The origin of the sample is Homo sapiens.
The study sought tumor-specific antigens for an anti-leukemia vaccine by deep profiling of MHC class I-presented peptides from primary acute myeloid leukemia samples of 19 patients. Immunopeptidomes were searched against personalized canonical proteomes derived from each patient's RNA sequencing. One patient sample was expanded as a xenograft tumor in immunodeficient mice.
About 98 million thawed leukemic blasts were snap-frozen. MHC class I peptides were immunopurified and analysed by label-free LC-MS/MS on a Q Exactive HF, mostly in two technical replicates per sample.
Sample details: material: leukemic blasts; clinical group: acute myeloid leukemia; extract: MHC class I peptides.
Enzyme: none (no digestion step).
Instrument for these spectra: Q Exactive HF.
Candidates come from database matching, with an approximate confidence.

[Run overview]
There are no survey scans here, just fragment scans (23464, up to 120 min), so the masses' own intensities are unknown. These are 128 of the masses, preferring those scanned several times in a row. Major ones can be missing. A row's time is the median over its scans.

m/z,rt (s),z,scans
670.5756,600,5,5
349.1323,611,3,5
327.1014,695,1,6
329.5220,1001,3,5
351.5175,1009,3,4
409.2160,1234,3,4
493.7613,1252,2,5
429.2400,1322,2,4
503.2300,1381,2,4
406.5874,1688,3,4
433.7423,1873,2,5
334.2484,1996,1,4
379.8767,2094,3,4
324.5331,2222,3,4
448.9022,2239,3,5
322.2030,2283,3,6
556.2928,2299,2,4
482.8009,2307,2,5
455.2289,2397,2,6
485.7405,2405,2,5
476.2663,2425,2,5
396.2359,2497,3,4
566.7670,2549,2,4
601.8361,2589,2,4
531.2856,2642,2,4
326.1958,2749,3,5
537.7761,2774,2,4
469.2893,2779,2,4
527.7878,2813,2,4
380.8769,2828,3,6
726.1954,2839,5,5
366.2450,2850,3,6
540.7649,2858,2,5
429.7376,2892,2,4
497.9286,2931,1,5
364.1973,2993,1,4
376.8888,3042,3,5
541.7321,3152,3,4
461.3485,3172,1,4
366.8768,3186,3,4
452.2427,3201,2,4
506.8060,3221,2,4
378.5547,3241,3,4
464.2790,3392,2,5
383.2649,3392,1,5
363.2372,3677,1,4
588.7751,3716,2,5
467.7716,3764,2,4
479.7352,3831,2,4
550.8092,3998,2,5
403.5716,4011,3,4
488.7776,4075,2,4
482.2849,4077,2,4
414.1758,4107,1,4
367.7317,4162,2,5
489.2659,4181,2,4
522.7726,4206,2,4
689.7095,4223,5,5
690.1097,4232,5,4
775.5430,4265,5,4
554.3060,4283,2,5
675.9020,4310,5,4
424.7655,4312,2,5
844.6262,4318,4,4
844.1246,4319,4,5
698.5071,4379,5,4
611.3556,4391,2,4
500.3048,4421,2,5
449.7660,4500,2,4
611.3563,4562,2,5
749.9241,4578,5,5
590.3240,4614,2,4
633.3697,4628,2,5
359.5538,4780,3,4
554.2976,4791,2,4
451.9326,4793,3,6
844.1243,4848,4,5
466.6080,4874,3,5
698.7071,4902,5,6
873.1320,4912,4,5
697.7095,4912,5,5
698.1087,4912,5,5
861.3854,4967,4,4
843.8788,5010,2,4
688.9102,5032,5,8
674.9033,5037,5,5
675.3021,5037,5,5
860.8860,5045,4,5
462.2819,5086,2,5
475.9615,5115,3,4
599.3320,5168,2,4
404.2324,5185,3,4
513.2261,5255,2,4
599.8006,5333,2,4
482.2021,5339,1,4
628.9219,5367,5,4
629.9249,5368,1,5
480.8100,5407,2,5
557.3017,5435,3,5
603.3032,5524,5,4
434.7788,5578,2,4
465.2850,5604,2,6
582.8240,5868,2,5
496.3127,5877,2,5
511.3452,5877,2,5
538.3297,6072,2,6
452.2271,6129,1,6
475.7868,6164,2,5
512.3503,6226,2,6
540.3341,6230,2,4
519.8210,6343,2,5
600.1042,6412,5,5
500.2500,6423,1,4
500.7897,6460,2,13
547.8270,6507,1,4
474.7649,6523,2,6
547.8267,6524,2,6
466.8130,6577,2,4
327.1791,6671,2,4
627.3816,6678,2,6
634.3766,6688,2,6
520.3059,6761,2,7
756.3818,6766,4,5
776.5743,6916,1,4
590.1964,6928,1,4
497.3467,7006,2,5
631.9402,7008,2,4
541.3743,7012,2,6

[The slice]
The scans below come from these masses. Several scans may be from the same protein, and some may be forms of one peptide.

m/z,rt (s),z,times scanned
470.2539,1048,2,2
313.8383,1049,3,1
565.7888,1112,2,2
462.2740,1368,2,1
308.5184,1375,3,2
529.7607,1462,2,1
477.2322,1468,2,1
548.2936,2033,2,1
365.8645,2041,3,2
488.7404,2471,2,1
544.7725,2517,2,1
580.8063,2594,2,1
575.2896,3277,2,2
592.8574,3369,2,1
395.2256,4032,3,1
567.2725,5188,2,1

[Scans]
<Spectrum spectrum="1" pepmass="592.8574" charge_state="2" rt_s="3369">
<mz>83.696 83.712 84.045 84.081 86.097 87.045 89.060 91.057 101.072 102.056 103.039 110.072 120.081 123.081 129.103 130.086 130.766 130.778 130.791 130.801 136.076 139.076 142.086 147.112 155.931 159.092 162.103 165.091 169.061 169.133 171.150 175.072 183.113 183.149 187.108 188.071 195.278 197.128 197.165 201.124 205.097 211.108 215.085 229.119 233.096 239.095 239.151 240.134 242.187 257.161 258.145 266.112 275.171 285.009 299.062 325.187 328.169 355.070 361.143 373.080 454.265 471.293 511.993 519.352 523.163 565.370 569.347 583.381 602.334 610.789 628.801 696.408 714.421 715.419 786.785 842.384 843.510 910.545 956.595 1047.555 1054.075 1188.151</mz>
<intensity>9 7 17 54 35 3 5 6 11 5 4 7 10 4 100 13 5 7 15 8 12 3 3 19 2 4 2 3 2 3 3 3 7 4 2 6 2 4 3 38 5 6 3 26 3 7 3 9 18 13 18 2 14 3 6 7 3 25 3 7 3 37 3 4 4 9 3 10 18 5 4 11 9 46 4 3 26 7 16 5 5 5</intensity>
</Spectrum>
Peak annotations: 147.112 (y1 +K) | 275.171 (y2 +Q) | 471.293 (y4 +PV) | 602.334 (y5 +M) | 715.419 (y6 +I) | 843.510 (y7 +K) | 956.595 (y8 +L) | 229.119 (b2 +EV) | 583.381 (b5 +LKI) | 714.421 (b6 +M) | 910.545 (b8 +PV) | 129.103 (y1-H2O) | 130.086 (y1-NH3) | 257.161 (y2-H2O) | 258.145 (y2-NH3) | 454.265 (y4-NH3) | 211.108 (b2-H2O) | 565.370 (b5-H2O) | 696.408 (b6-H2O) | 102.056 (a1) | 201.124 (a2) | 169.133 (int PV-CO) | 197.128 (int PV) | 242.187 (int LK) | 325.187 (int PVQ) | 328.169 (int MPV) | 84.045 (imm. E-H2O) | 84.081 (imm. K-NH3) | 86.097 (imm. L/I) | 101.072 (imm. Q)
Likeliest peptide: EVLKIMPVQK (confident, 99%)
Protein: Small ribosomal subunit protein uS5 (RPS2, P15880)

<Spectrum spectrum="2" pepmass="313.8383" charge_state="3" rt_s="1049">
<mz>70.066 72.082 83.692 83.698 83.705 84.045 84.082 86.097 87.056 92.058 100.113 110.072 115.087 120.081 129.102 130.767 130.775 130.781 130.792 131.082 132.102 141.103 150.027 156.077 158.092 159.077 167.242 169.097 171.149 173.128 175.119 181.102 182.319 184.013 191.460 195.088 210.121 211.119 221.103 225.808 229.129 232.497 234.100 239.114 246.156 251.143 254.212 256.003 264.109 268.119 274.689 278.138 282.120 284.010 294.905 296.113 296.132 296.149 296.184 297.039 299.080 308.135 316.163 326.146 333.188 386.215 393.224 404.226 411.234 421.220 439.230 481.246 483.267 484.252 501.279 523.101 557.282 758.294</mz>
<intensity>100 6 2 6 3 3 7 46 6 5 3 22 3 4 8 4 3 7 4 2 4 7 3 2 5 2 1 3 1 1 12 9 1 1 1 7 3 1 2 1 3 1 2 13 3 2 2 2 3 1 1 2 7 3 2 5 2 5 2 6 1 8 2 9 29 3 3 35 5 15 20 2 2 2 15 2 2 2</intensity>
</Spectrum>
Peak annotations: 175.119 (y1 +R) | 246.156 (y2 +A) | 333.188 (y3 +S) | 404.226 (y4 +A) | 501.279 (y5 +P) | 251.143 (y5++) | 239.114 (b2 +HT) | 326.146 (b3 +S) | 439.230 (b4 +L) | 158.092 (y1-NH3) | 229.129 (y2-NH3) | 316.163 (y3-NH3) | 386.215 (y4-H2O) | 483.267 (y5-H2O) | 484.252 (y5-NH3) | 221.103 (b2-H2O) | 308.135 (b3-H2O) | 421.220 (b4-H2O) | 211.119 (a2) | 411.234 (a4) | 131.082 (int AS-CO) | 141.103 (int PA-CO) | 159.077 (int AS) | 169.097 (int PA) | 70.066 (imm. P) | 86.097 (imm. L/I) | 110.072 (imm. H)
Likeliest peptide: HTSLPASAR (confident, 99%)
Protein: Carbohydrate sulfotransferase 12 (CHST12, Q9NRB3)

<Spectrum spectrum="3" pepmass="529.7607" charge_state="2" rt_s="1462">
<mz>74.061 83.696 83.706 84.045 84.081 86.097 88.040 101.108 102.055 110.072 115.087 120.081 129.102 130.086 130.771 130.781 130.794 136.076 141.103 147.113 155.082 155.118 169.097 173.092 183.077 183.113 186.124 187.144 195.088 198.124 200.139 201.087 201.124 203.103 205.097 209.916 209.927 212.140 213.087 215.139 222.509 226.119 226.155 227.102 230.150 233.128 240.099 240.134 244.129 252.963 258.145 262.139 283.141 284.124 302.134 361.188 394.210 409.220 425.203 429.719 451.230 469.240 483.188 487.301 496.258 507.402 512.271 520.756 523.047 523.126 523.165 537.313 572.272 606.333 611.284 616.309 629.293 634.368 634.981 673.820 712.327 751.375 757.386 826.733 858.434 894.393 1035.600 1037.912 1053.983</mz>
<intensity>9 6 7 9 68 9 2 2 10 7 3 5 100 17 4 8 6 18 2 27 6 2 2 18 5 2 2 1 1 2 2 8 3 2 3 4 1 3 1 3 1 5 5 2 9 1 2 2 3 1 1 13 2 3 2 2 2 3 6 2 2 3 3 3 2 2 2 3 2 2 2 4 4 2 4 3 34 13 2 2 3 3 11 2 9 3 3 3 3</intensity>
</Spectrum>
Peak annotations: 147.113 (y1 +K) | 262.139 (y2 +D) | 425.203 (y3 +Y) | 572.272 (y4 +F) | 629.293 (y5 +G) | 757.386 (y6 +K) | 858.434 (y7 +T) | 429.719 (y7++) | 201.087 (b2 +EA) | 302.134 (b3 +T) | 244.129 (b5++ +KG) | 129.102 (y1-H2O) | 130.086 (y1-NH3) | 611.284 (y5-H2O) | 183.077 (b2-H2O) | 284.124 (b3-H2O) | 469.240 (b5-H2O) | 616.309 (b6-H2O) | 894.393 (b8-H2O) | 102.055 (a1) | 173.092 (a2) | 520.756 (p-H2O++) | 483.188 (int GFYD) | 496.258 (int KGFY) | 74.061 (imm. T) | 84.045 (imm. E-H2O) | 84.081 (imm. K-NH3) | 88.040 (imm. D) | 101.108 (imm. K) | 120.081 (imm. F) | 136.076 (imm. Y)
Likeliest peptide: EATKGFYDK (confident, 99%)
Protein: ATP-dependent RNA helicase DDX3X (DDX3X, O00571)

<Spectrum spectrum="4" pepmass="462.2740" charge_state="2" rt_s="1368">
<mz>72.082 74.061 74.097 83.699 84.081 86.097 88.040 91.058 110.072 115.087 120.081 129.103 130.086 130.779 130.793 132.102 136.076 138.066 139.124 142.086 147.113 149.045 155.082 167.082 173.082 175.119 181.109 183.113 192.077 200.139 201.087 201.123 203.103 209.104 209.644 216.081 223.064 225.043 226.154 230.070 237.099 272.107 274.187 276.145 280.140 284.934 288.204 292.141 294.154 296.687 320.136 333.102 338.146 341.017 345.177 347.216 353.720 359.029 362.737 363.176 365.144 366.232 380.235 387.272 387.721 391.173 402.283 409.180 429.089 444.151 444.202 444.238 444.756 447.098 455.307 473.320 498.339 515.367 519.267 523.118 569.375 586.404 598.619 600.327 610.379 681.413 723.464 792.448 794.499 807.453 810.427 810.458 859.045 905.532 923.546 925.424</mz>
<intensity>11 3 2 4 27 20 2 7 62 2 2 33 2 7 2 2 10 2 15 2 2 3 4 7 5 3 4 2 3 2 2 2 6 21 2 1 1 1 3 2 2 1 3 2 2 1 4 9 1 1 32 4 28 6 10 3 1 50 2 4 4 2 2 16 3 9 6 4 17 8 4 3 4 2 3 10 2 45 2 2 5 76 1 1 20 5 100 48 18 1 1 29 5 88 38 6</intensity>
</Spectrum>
Peak annotations: 132.102 (y1 +L) | 288.204 (y2 +R) | 387.272 (y3 +V) | 515.367 (y4 +K) | 586.404 (y5 +A) | 723.464 (y6 +H) | 794.499 (y7 +A) | 201.087 (b2 +EA) | 338.146 (b3 +H) | 409.180 (b4 +A) | 792.448 (b7 +KVR) | 498.339 (y4-NH3) | 569.375 (y5-NH3) | 353.720 (y6-NH3++) | 320.136 (b3-H2O) | 391.173 (b4-H2O) | 519.267 (b5-H2O) | 387.721 (b7-H2O++) | 923.546 (p) | 181.109 (int AH-CO) | 200.139 (int AK) | 209.104 (int AH) | 280.140 (int AHA) | 455.307 (int AKVR) | 72.082 (imm. V) | 84.081 (imm. K-NH3) | 86.097 (imm. L/I) | 110.072 (imm. H)
Likeliest peptide: EAHAKVRL (confident, 99%)
Protein: DNA replication licensing factor MCM4 (MCM4, P33991)

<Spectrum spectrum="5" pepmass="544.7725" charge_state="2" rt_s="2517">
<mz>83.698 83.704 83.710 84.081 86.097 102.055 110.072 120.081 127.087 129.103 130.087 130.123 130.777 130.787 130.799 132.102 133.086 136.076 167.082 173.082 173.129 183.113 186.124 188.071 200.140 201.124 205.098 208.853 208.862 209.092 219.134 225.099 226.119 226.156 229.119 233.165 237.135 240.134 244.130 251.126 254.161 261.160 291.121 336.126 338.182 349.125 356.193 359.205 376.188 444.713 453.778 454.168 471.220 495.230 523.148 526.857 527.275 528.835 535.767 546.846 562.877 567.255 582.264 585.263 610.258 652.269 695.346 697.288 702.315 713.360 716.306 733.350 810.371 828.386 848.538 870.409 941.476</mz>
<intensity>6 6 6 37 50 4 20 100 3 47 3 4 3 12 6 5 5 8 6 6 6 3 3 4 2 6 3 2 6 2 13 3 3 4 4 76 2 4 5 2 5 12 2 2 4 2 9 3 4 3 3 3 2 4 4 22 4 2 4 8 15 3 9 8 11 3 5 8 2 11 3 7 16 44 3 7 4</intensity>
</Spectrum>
Peak annotations: 132.102 (y1 +L) | 219.134 (y2 +S) | 356.193 (y3 +H) | 471.220 (y4 +D) | 585.263 (y5 +N) | 713.360 (y6 +K) | 828.386 (y7 +D) | 941.476 (y8 +L) | 261.160 (b2 +FL) | 376.188 (b3 +D) | 733.350 (b6 +KND) | 870.409 (b7 +H) | 201.124 (y2-H2O) | 338.182 (y3-H2O) | 567.255 (y5-H2O) | 695.346 (y6-H2O) | 810.371 (y7-H2O) | 244.130 (b4-NH3++) | 233.165 (a2) | 535.767 (p-H2O++) | 225.099 (int HS) | 229.119 (int LD) | 454.168 (int NDHS) | 495.230 (int KNDH) | 84.081 (imm. K-NH3) | 86.097 (imm. L/I) | 110.072 (imm. H) | 120.081 (imm. F)
Likeliest peptide: FLDKNDHSL (confident, 99%)
Protein: Citron Rho-interacting kinase (CIT, O14578)

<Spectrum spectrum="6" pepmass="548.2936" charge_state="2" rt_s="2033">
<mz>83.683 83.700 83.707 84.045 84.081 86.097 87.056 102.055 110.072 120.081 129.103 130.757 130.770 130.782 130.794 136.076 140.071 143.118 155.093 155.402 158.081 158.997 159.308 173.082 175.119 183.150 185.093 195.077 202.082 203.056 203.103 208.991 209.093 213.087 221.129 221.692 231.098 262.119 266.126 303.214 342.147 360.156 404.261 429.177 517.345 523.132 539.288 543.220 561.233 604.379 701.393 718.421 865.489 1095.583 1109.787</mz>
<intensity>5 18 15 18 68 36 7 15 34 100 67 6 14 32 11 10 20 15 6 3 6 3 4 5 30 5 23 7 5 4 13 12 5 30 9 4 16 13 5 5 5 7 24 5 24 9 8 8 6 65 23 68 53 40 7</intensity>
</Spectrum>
Peak annotations: 175.119 (y1 +R) | 303.214 (y2 +K) | 404.261 (y3 +T) | 517.345 (y4 +I) | 604.379 (y5 +S) | 718.421 (y6 +N) | 865.489 (y7 +F) | 231.098 (b2 +ET) | 701.393 (y6-NH3) | 213.087 (b2-H2O) | 360.156 (b3-H2O) | 561.233 (b5-H2O) | 102.055 (a1) | 203.103 (a2) | 539.288 (p-H2O++) | 1095.583 (p) | 202.082 (int NS) | 262.119 (int FN) | 84.045 (imm. E-H2O) | 84.081 (imm. K-NH3) | 86.097 (imm. L/I) | 87.056 (imm. N) | 120.081 (imm. F)
Likeliest peptide: ETFNSITKR (confident, 99%)
Protein: FYVE, RhoGEF and PH domain-containing protein 3 (FGD3, Q5JSP0)

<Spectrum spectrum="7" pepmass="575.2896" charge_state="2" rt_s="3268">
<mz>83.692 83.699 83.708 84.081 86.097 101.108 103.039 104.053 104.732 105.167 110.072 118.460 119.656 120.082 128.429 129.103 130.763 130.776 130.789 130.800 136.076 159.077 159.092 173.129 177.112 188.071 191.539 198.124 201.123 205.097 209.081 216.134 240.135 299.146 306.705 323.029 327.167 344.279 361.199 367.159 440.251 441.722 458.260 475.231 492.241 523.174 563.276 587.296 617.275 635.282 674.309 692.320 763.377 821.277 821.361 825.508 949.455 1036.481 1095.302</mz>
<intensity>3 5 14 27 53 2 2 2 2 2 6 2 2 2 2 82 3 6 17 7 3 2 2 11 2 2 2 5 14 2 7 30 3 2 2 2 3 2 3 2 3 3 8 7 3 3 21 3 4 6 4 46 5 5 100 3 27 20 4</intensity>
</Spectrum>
Peak annotations: 205.097 (y1 +W) | 361.199 (y2 +R) | 492.241 (y3 +M) | 563.276 (y4 +A) | 692.320 (y5 +E) | 821.361 (y6 +E) | 949.455 (y7 +K) | 475.231 (y7++) | 1036.481 (y8 +S) | 201.123 (b2 +IS) | 458.260 (b4 +KE) | 587.296 (b5 +E) | 674.309 (y5-H2O) | 440.251 (b4-H2O) | 173.129 (a2) | 198.124 (int SK-H2O) | 216.134 (int SK) | 84.081 (imm. K-NH3) | 86.097 (imm. L/I) | 101.108 (imm. K) | 104.053 (imm. M) | 159.092 (imm. W)
Likeliest peptide: ISKEEAMRW (confident, 99%)
Protein: Large ribosomal subunit protein uL5 (RPL11, P62913)

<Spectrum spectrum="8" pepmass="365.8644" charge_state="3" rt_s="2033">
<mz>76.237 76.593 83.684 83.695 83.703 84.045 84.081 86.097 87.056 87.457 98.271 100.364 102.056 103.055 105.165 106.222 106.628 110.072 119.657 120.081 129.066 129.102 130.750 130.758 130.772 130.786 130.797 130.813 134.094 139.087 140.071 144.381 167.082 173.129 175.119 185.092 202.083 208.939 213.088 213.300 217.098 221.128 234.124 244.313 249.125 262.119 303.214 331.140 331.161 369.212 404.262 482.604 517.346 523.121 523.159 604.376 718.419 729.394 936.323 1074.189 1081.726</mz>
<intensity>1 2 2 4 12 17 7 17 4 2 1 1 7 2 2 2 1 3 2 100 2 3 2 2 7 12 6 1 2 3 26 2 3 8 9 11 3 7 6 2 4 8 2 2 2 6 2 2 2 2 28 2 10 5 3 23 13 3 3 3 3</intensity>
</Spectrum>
The same neutral mass as scan 6, at another charge and at about the same time. The peaks in common include scan 6's y1, y2, y3, y4, y5 and y6.
Peak annotations: 175.119 (y1 +R) | 303.214 (y2 +K) | 404.262 (y3 +T) | 517.346 (y4 +I) | 604.376 (y5 +S) | 718.419 (y6 +N) | 213.088 (b2-H2O) | 102.056 (a1) | 202.083 (int NS) | 221.128 (int TF-CO) | 234.124 (int FN-CO) | 249.125 (int TF) | 262.119 (int FN) | 84.045 (imm. E-H2O) | 84.081 (imm. K-NH3) | 86.097 (imm. L/I) | 87.056 (imm. N) | 120.081 (imm. F)
Likeliest peptide: ETFNSITKR (confident, 99%)
Protein: FYVE, RhoGEF and PH domain-containing protein 3 (FGD3, Q5JSP0)

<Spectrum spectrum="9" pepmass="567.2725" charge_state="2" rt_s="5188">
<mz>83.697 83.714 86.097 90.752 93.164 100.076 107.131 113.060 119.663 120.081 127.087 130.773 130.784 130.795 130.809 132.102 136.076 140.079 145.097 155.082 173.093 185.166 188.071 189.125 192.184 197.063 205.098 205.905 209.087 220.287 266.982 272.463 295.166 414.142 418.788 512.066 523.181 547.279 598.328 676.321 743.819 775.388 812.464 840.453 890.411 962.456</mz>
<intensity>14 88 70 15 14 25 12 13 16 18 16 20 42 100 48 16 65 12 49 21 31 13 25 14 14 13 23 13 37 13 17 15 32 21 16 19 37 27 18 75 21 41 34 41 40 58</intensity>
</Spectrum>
Peak annotations: 205.098 (y1 +W) | 547.279 (y3 +WR) | 676.321 (y4 +E) | 775.388 (y5 +V) | 890.411 (y6 +D) | 173.093 (b2 +AT) | 155.082 (b2-H2O) | 145.097 (a2)
Likeliest peptide: ATADVEWRW (confident, 99%)
Protein: U3 small nucleolar ribonucleoprotein protein IMP4 (IMP4, Q96G21)

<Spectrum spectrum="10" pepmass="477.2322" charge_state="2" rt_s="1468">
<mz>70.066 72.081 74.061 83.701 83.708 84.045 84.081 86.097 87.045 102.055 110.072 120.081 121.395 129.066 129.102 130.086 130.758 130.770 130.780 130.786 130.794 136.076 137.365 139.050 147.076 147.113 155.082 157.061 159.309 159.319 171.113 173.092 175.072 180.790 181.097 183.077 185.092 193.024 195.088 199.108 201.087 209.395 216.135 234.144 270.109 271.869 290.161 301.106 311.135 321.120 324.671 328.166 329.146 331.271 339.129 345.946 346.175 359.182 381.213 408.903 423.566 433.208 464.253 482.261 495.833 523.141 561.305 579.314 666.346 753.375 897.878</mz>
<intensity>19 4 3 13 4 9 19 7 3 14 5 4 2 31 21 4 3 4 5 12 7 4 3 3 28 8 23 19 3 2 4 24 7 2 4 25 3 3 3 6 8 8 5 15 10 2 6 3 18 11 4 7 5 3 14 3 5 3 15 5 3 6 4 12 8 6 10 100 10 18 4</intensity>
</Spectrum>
Peak annotations: 147.113 (y1 +K) | 234.144 (y2 +S) | 381.213 (y3 +F) | 482.261 (y4 +T) | 579.314 (y5 +P) | 290.161 (y5++) | 666.346 (y6 +S) | 753.375 (y7 +S) | 201.087 (b2 +EA) | 129.102 (y1-H2O) | 130.086 (y1-NH3) | 216.135 (y2-H2O) | 464.253 (y4-H2O) | 561.305 (y5-H2O) | 324.671 (y6-H2O++) | 183.077 (b2-H2O) | 270.109 (b3-H2O) | 102.055 (a1) | 173.092 (a2) | 147.076 (int SS-CO) | 157.061 (int SS-H2O) | 171.113 (int PT-CO) | 175.072 (int SS) | 181.097 (int PT-H2O) | 185.092 (int SP) | 199.108 (int PT) | 328.166 (int PTF-H2O) | 346.175 (int PTF) | 433.208 (int SPTF) | 70.066 (imm. P) | 74.061 (imm. T) | 84.045 (imm. E-H2O) | 84.081 (imm. K-NH3) | 120.081 (imm. F)
Likeliest peptide: EASSPTFSK (confident, 99%)
Protein: Probable helicase senataxin (SETX, Q7Z333)

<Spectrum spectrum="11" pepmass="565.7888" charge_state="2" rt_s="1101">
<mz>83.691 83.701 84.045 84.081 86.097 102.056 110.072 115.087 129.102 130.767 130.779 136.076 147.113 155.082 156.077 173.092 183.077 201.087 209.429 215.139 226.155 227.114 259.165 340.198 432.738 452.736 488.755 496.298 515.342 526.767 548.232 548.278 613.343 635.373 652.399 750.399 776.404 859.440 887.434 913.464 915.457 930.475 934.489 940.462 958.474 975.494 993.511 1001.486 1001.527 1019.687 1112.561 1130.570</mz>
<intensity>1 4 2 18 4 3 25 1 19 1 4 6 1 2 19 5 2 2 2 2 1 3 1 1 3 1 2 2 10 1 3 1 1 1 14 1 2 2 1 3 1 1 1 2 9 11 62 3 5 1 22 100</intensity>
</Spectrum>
Peak annotations: 156.077 (y1 +H) | 227.114 (y2 +A) | 340.198 (y3 +L) | 496.298 (y4 +R) | 652.399 (y5 +R) | 1001.527 (y8 +AYD) | 201.087 (b2 +EA) | 452.736 (b7++) | 975.494 (b8 +A) | 635.373 (y5-NH3) | 750.399 (y6-NH3) | 913.464 (y7-NH3) | 183.077 (b2-H2O) | 887.434 (b7-NH3) | 958.474 (b8-NH3) | 102.056 (a1) | 173.092 (a2) | 1130.570 (p) | 84.045 (imm. E-H2O) | 86.097 (imm. L/I) | 110.072 (imm. H) | 136.076 (imm. Y)
Likeliest peptide: EAYDRRLAH (confident, 99%)
Protein: DNA replication licensing factor MCM4 (MCM4, P33991)

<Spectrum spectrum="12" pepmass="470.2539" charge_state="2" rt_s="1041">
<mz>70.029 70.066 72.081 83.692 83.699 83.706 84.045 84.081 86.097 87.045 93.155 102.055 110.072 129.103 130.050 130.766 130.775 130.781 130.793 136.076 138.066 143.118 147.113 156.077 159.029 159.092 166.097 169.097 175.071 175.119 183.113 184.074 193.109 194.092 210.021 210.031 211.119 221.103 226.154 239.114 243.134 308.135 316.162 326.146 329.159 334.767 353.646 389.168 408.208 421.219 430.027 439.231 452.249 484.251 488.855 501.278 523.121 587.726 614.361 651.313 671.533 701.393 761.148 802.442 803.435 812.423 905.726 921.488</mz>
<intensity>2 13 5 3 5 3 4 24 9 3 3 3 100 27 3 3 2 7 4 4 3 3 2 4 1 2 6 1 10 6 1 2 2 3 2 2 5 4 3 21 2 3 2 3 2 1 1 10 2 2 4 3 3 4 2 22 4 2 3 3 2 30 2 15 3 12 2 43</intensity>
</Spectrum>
Same neutral mass as scan 2, at another charge and at about the same time. The peaks in common include that scan's b2, b3, b4, y1 and y5.
Peak annotations: 175.119 (y1 +R) | 501.278 (y5) | 614.361 (y6 +L) | 701.393 (y7 +S) | 802.442 (y8 +T) | 239.114 (b2 +HT) | 326.146 (b3 +S) | 439.231 (b4 +L) | 316.162 (y3-NH3) | 484.251 (y5-NH3) | 221.103 (b2-H2O) | 308.135 (b3-H2O) | 421.219 (b4-H2O) | 211.119 (a2) | 169.097 (int PA) | 70.066 (imm. P) | 86.097 (imm. L/I) | 110.072 (imm. H)
Likeliest peptide: HTSLPASAR (confident, 99%)
Protein: Carbohydrate sulfotransferase 12 (CHST12, Q9NRB3)

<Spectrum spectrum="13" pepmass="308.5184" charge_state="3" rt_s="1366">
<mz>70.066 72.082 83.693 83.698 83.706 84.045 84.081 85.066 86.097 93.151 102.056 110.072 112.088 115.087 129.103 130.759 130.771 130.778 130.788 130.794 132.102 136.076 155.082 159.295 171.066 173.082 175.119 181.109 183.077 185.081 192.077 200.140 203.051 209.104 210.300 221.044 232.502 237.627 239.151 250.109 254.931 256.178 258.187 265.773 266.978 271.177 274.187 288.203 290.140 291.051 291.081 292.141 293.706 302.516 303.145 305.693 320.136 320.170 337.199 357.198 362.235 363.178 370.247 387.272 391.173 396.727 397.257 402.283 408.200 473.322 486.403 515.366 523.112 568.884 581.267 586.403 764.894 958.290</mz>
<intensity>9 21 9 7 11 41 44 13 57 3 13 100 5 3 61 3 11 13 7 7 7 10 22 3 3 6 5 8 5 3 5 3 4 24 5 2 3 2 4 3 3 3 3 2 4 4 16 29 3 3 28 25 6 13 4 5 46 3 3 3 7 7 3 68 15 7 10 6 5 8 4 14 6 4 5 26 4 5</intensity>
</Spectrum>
Same neutral mass as scan 4, at another charge and at about the same time. Shared peaks include that scan's y1, y2, y3, y4 and y5.
Peak annotations: 132.102 (y1 +L) | 288.203 (y2 +R) | 387.272 (y3 +V) | 515.366 (y4 +K) | 258.187 (y4++) | 586.403 (y5 +A) | 293.706 (y5++) | 362.235 (y6++ +H) | 396.727 (b7++) | 271.177 (y2-NH3) | 370.247 (y3-NH3) | 183.077 (b2-H2O) | 320.136 (b3-H2O) | 391.173 (b4-H2O) | 102.056 (a1) | 302.516 (p-H2O+++) | 181.109 (int AH-CO) | 200.140 (int AK) | 209.104 (int AH) | 256.178 (int VR) | 337.199 (int HAK) | 72.082 (imm. V) | 84.045 (imm. E-H2O) | 84.081 (imm. K-NH3) | 86.097 (imm. L/I) | 110.072 (imm. H) | 112.088 (imm. R-NH3)
Likeliest peptide: EAHAKVRL (confident, 99%)
Protein: DNA replication licensing factor MCM4 (MCM4, P33991)

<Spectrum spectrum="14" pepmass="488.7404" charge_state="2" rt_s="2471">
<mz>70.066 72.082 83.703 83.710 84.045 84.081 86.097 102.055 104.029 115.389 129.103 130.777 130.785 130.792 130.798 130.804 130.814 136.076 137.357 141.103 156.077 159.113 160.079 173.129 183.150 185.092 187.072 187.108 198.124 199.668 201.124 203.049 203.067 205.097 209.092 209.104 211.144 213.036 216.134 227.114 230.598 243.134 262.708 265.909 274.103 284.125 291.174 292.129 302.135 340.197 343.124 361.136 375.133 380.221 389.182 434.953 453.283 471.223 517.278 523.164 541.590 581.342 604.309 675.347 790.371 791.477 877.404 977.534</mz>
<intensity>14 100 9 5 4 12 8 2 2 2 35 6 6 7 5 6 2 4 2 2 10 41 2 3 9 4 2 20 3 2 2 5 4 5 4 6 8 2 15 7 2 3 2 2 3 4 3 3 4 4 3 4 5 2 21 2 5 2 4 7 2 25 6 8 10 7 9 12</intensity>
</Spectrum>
Peak annotations: 205.097 (y1 +W) | 292.129 (y2 +S) | 389.182 (y3 +P) | 517.278 (y4 +K) | 604.309 (y5 +S) | 675.347 (y6 +A) | 790.371 (y7 +D) | 877.404 (y8 +S) | 187.108 (b2 +VS) | 302.135 (b3 +D) | 284.125 (b3-H2O) | 159.113 (a2) | 185.092 (int PS) | 187.072 (int DA) | 198.124 (int SK-H2O) | 203.067 (int SD) | 216.134 (int SK) | 274.103 (int SDA) | 361.136 (int SDAS) | 70.066 (imm. P) | 72.082 (imm. V) | 84.081 (imm. K-NH3)
Likeliest peptide: VSDASKPSW (confident, 99%)
Protein: tRNA (guanine(10)-N(2))-methyltransferase TRMT11 (TRMT11, Q7Z4G4)

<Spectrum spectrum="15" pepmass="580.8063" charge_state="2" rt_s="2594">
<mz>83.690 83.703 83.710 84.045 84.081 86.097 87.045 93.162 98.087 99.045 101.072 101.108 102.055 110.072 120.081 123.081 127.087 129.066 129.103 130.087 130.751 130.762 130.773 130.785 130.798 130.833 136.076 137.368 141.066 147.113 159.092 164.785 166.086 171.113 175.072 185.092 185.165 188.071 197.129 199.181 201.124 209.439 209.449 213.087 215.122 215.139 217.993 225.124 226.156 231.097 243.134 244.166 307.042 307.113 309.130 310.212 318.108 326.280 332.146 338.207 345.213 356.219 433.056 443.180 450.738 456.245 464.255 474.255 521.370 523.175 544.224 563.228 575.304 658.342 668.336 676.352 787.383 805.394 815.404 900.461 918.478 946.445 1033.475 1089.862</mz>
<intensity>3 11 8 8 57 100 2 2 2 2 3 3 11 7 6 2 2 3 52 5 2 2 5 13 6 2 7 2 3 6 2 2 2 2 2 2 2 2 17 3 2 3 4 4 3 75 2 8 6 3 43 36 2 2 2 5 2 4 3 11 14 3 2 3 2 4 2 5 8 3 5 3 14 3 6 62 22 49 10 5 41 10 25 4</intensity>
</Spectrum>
Peak annotations: 147.113 (y1 +K) | 244.166 (y2 +P) | 345.213 (y3 +T) | 474.255 (y4 +E) | 575.304 (y5 +T) | 676.352 (y6 +T) | 805.394 (y7 +E) | 918.478 (y8 +L) | 243.134 (b2 +EL) | 356.219 (b3 +L) | 129.103 (y1-H2O) | 130.087 (y1-NH3) | 226.156 (y2-H2O) | 456.245 (y4-H2O) | 658.342 (y6-H2O) | 787.383 (y7-H2O) | 900.461 (y8-H2O) | 450.738 (y8-H2O++) | 225.124 (b2-H2O) | 338.207 (b3-H2O) | 102.055 (a1) | 215.139 (a2) | 213.087 (int ET-H2O) | 231.097 (int ET) | 332.146 (int ETT) | 84.045 (imm. E-H2O) | 84.081 (imm. K-NH3) | 86.097 (imm. L/I) | 101.108 (imm. K)
Likeliest peptide: ELLETTETPK (confident, 99%)
Protein: Bromodomain-containing protein 8 (BRD8, Q9H0E9)

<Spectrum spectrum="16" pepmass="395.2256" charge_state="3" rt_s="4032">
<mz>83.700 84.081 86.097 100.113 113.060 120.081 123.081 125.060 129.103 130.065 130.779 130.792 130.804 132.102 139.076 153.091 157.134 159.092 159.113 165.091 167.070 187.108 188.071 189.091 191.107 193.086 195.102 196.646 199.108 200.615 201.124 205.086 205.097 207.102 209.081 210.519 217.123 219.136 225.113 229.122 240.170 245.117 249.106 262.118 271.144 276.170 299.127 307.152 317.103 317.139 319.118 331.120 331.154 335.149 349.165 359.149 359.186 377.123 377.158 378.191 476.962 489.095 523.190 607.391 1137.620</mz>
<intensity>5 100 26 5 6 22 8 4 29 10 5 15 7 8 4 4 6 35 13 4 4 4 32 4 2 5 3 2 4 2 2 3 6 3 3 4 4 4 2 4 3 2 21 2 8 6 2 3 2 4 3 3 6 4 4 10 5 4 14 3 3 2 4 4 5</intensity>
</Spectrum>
Peak annotations: none
Likeliest peptide: unassigned

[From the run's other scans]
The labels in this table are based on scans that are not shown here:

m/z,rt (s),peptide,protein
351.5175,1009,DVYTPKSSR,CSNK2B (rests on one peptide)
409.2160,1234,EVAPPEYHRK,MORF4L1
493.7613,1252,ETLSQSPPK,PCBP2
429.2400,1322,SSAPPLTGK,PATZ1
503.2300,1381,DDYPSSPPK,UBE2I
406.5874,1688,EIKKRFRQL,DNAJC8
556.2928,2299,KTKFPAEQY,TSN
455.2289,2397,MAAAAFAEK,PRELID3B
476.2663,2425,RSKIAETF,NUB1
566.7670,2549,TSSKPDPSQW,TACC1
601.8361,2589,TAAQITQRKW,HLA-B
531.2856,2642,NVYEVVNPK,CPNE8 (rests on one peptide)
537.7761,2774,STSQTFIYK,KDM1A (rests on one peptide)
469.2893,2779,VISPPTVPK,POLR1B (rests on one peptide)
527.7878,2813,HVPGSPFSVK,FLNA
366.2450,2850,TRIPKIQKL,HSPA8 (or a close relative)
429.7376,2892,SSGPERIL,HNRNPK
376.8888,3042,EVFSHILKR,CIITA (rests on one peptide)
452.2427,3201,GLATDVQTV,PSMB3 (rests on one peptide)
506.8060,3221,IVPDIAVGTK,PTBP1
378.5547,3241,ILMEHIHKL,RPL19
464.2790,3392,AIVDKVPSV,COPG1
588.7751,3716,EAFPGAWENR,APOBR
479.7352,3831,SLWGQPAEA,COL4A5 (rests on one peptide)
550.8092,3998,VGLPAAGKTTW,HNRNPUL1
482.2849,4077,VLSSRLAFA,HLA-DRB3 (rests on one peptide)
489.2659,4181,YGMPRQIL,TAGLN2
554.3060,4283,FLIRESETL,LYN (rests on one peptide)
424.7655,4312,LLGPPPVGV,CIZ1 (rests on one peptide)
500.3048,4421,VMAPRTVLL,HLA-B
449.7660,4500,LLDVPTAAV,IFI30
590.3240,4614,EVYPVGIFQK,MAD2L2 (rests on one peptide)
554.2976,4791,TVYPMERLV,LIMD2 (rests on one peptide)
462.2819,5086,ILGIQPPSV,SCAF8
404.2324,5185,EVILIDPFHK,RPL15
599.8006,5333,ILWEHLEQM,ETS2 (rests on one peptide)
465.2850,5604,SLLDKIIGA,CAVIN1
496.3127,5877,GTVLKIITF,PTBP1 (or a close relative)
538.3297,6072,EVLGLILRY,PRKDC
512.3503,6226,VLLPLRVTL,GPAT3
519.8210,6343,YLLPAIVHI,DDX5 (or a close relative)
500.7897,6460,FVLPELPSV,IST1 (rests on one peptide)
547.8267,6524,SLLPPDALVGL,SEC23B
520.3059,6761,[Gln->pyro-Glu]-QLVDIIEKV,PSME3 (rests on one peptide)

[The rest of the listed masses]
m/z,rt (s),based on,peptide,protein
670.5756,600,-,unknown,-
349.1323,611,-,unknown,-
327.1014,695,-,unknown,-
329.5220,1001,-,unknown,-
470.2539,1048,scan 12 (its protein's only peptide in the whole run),HTSLPASAR,CHST12 (rests on one peptide)
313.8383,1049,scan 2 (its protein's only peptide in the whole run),HTSLPASAR,CHST12 (rests on one peptide)
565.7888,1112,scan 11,EAYDRRLAH,MCM4
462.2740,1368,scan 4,EAHAKVRL,MCM4
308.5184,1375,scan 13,EAHAKVRL,MCM4
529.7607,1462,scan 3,EATKGFYDK,DDX3X
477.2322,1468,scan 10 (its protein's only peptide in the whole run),EASSPTFSK,SETX (rests on one peptide)
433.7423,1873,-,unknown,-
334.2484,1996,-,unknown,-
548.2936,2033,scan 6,ETFNSITKR,FGD3
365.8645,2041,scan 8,ETFNSITKR,FGD3
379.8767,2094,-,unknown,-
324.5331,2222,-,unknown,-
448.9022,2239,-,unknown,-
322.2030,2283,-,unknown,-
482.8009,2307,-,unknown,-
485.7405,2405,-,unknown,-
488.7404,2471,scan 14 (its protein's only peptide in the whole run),VSDASKPSW,TRMT11 (rests on one peptide)
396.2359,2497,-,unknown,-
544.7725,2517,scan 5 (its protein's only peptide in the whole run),FLDKNDHSL,CIT (rests on one peptide)
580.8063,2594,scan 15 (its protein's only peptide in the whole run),ELLETTETPK,BRD8 (rests on one peptide)
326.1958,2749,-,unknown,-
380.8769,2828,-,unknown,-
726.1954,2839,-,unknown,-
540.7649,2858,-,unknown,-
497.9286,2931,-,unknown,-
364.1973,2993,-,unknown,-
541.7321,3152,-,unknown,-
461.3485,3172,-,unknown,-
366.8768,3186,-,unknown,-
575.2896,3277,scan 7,ISKEEAMRW,RPL11
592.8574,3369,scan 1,EVLKIMPVQK,RPS2
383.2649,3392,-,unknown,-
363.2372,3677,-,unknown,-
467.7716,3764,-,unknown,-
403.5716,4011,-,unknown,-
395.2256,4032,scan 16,unknown,-
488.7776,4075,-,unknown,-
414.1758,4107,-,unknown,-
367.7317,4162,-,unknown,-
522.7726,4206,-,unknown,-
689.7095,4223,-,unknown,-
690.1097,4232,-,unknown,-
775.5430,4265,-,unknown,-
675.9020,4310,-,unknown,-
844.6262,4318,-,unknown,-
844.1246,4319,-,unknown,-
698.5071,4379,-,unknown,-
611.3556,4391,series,"probably an ethoxylated polymer, in a series with steps of C2H4O",-
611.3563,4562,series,"probably an ethoxylated polymer, in a series with steps of C2H4O",-
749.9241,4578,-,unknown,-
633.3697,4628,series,"probably an ethoxylated polymer, in a series with steps of C2H4O",-
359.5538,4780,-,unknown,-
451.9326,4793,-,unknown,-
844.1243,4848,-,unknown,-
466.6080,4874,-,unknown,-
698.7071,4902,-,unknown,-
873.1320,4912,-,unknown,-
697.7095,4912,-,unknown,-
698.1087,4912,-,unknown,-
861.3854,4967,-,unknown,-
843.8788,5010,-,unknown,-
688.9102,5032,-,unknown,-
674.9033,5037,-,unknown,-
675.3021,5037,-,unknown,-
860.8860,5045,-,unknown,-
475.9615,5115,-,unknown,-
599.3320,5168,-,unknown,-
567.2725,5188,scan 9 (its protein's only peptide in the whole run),ATADVEWRW,IMP4 (rests on one peptide)
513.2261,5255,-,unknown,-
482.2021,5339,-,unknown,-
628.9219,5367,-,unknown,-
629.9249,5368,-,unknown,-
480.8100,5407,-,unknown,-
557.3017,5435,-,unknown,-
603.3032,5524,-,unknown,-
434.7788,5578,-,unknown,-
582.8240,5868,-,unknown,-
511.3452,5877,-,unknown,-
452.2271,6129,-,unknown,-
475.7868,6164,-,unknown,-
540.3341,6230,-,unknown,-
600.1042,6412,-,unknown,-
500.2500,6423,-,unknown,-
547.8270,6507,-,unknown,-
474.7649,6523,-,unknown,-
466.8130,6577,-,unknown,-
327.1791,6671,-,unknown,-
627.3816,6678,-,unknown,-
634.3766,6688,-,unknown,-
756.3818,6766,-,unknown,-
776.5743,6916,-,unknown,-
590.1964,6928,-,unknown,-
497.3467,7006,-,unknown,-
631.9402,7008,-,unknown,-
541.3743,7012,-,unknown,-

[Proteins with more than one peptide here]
- Scans 4, 11 and 13: 2 peptides of DNA replication licensing factor MCM4 (MCM4, P33991). These scans cover residues 656-664 and 742-749 of its 863 residues.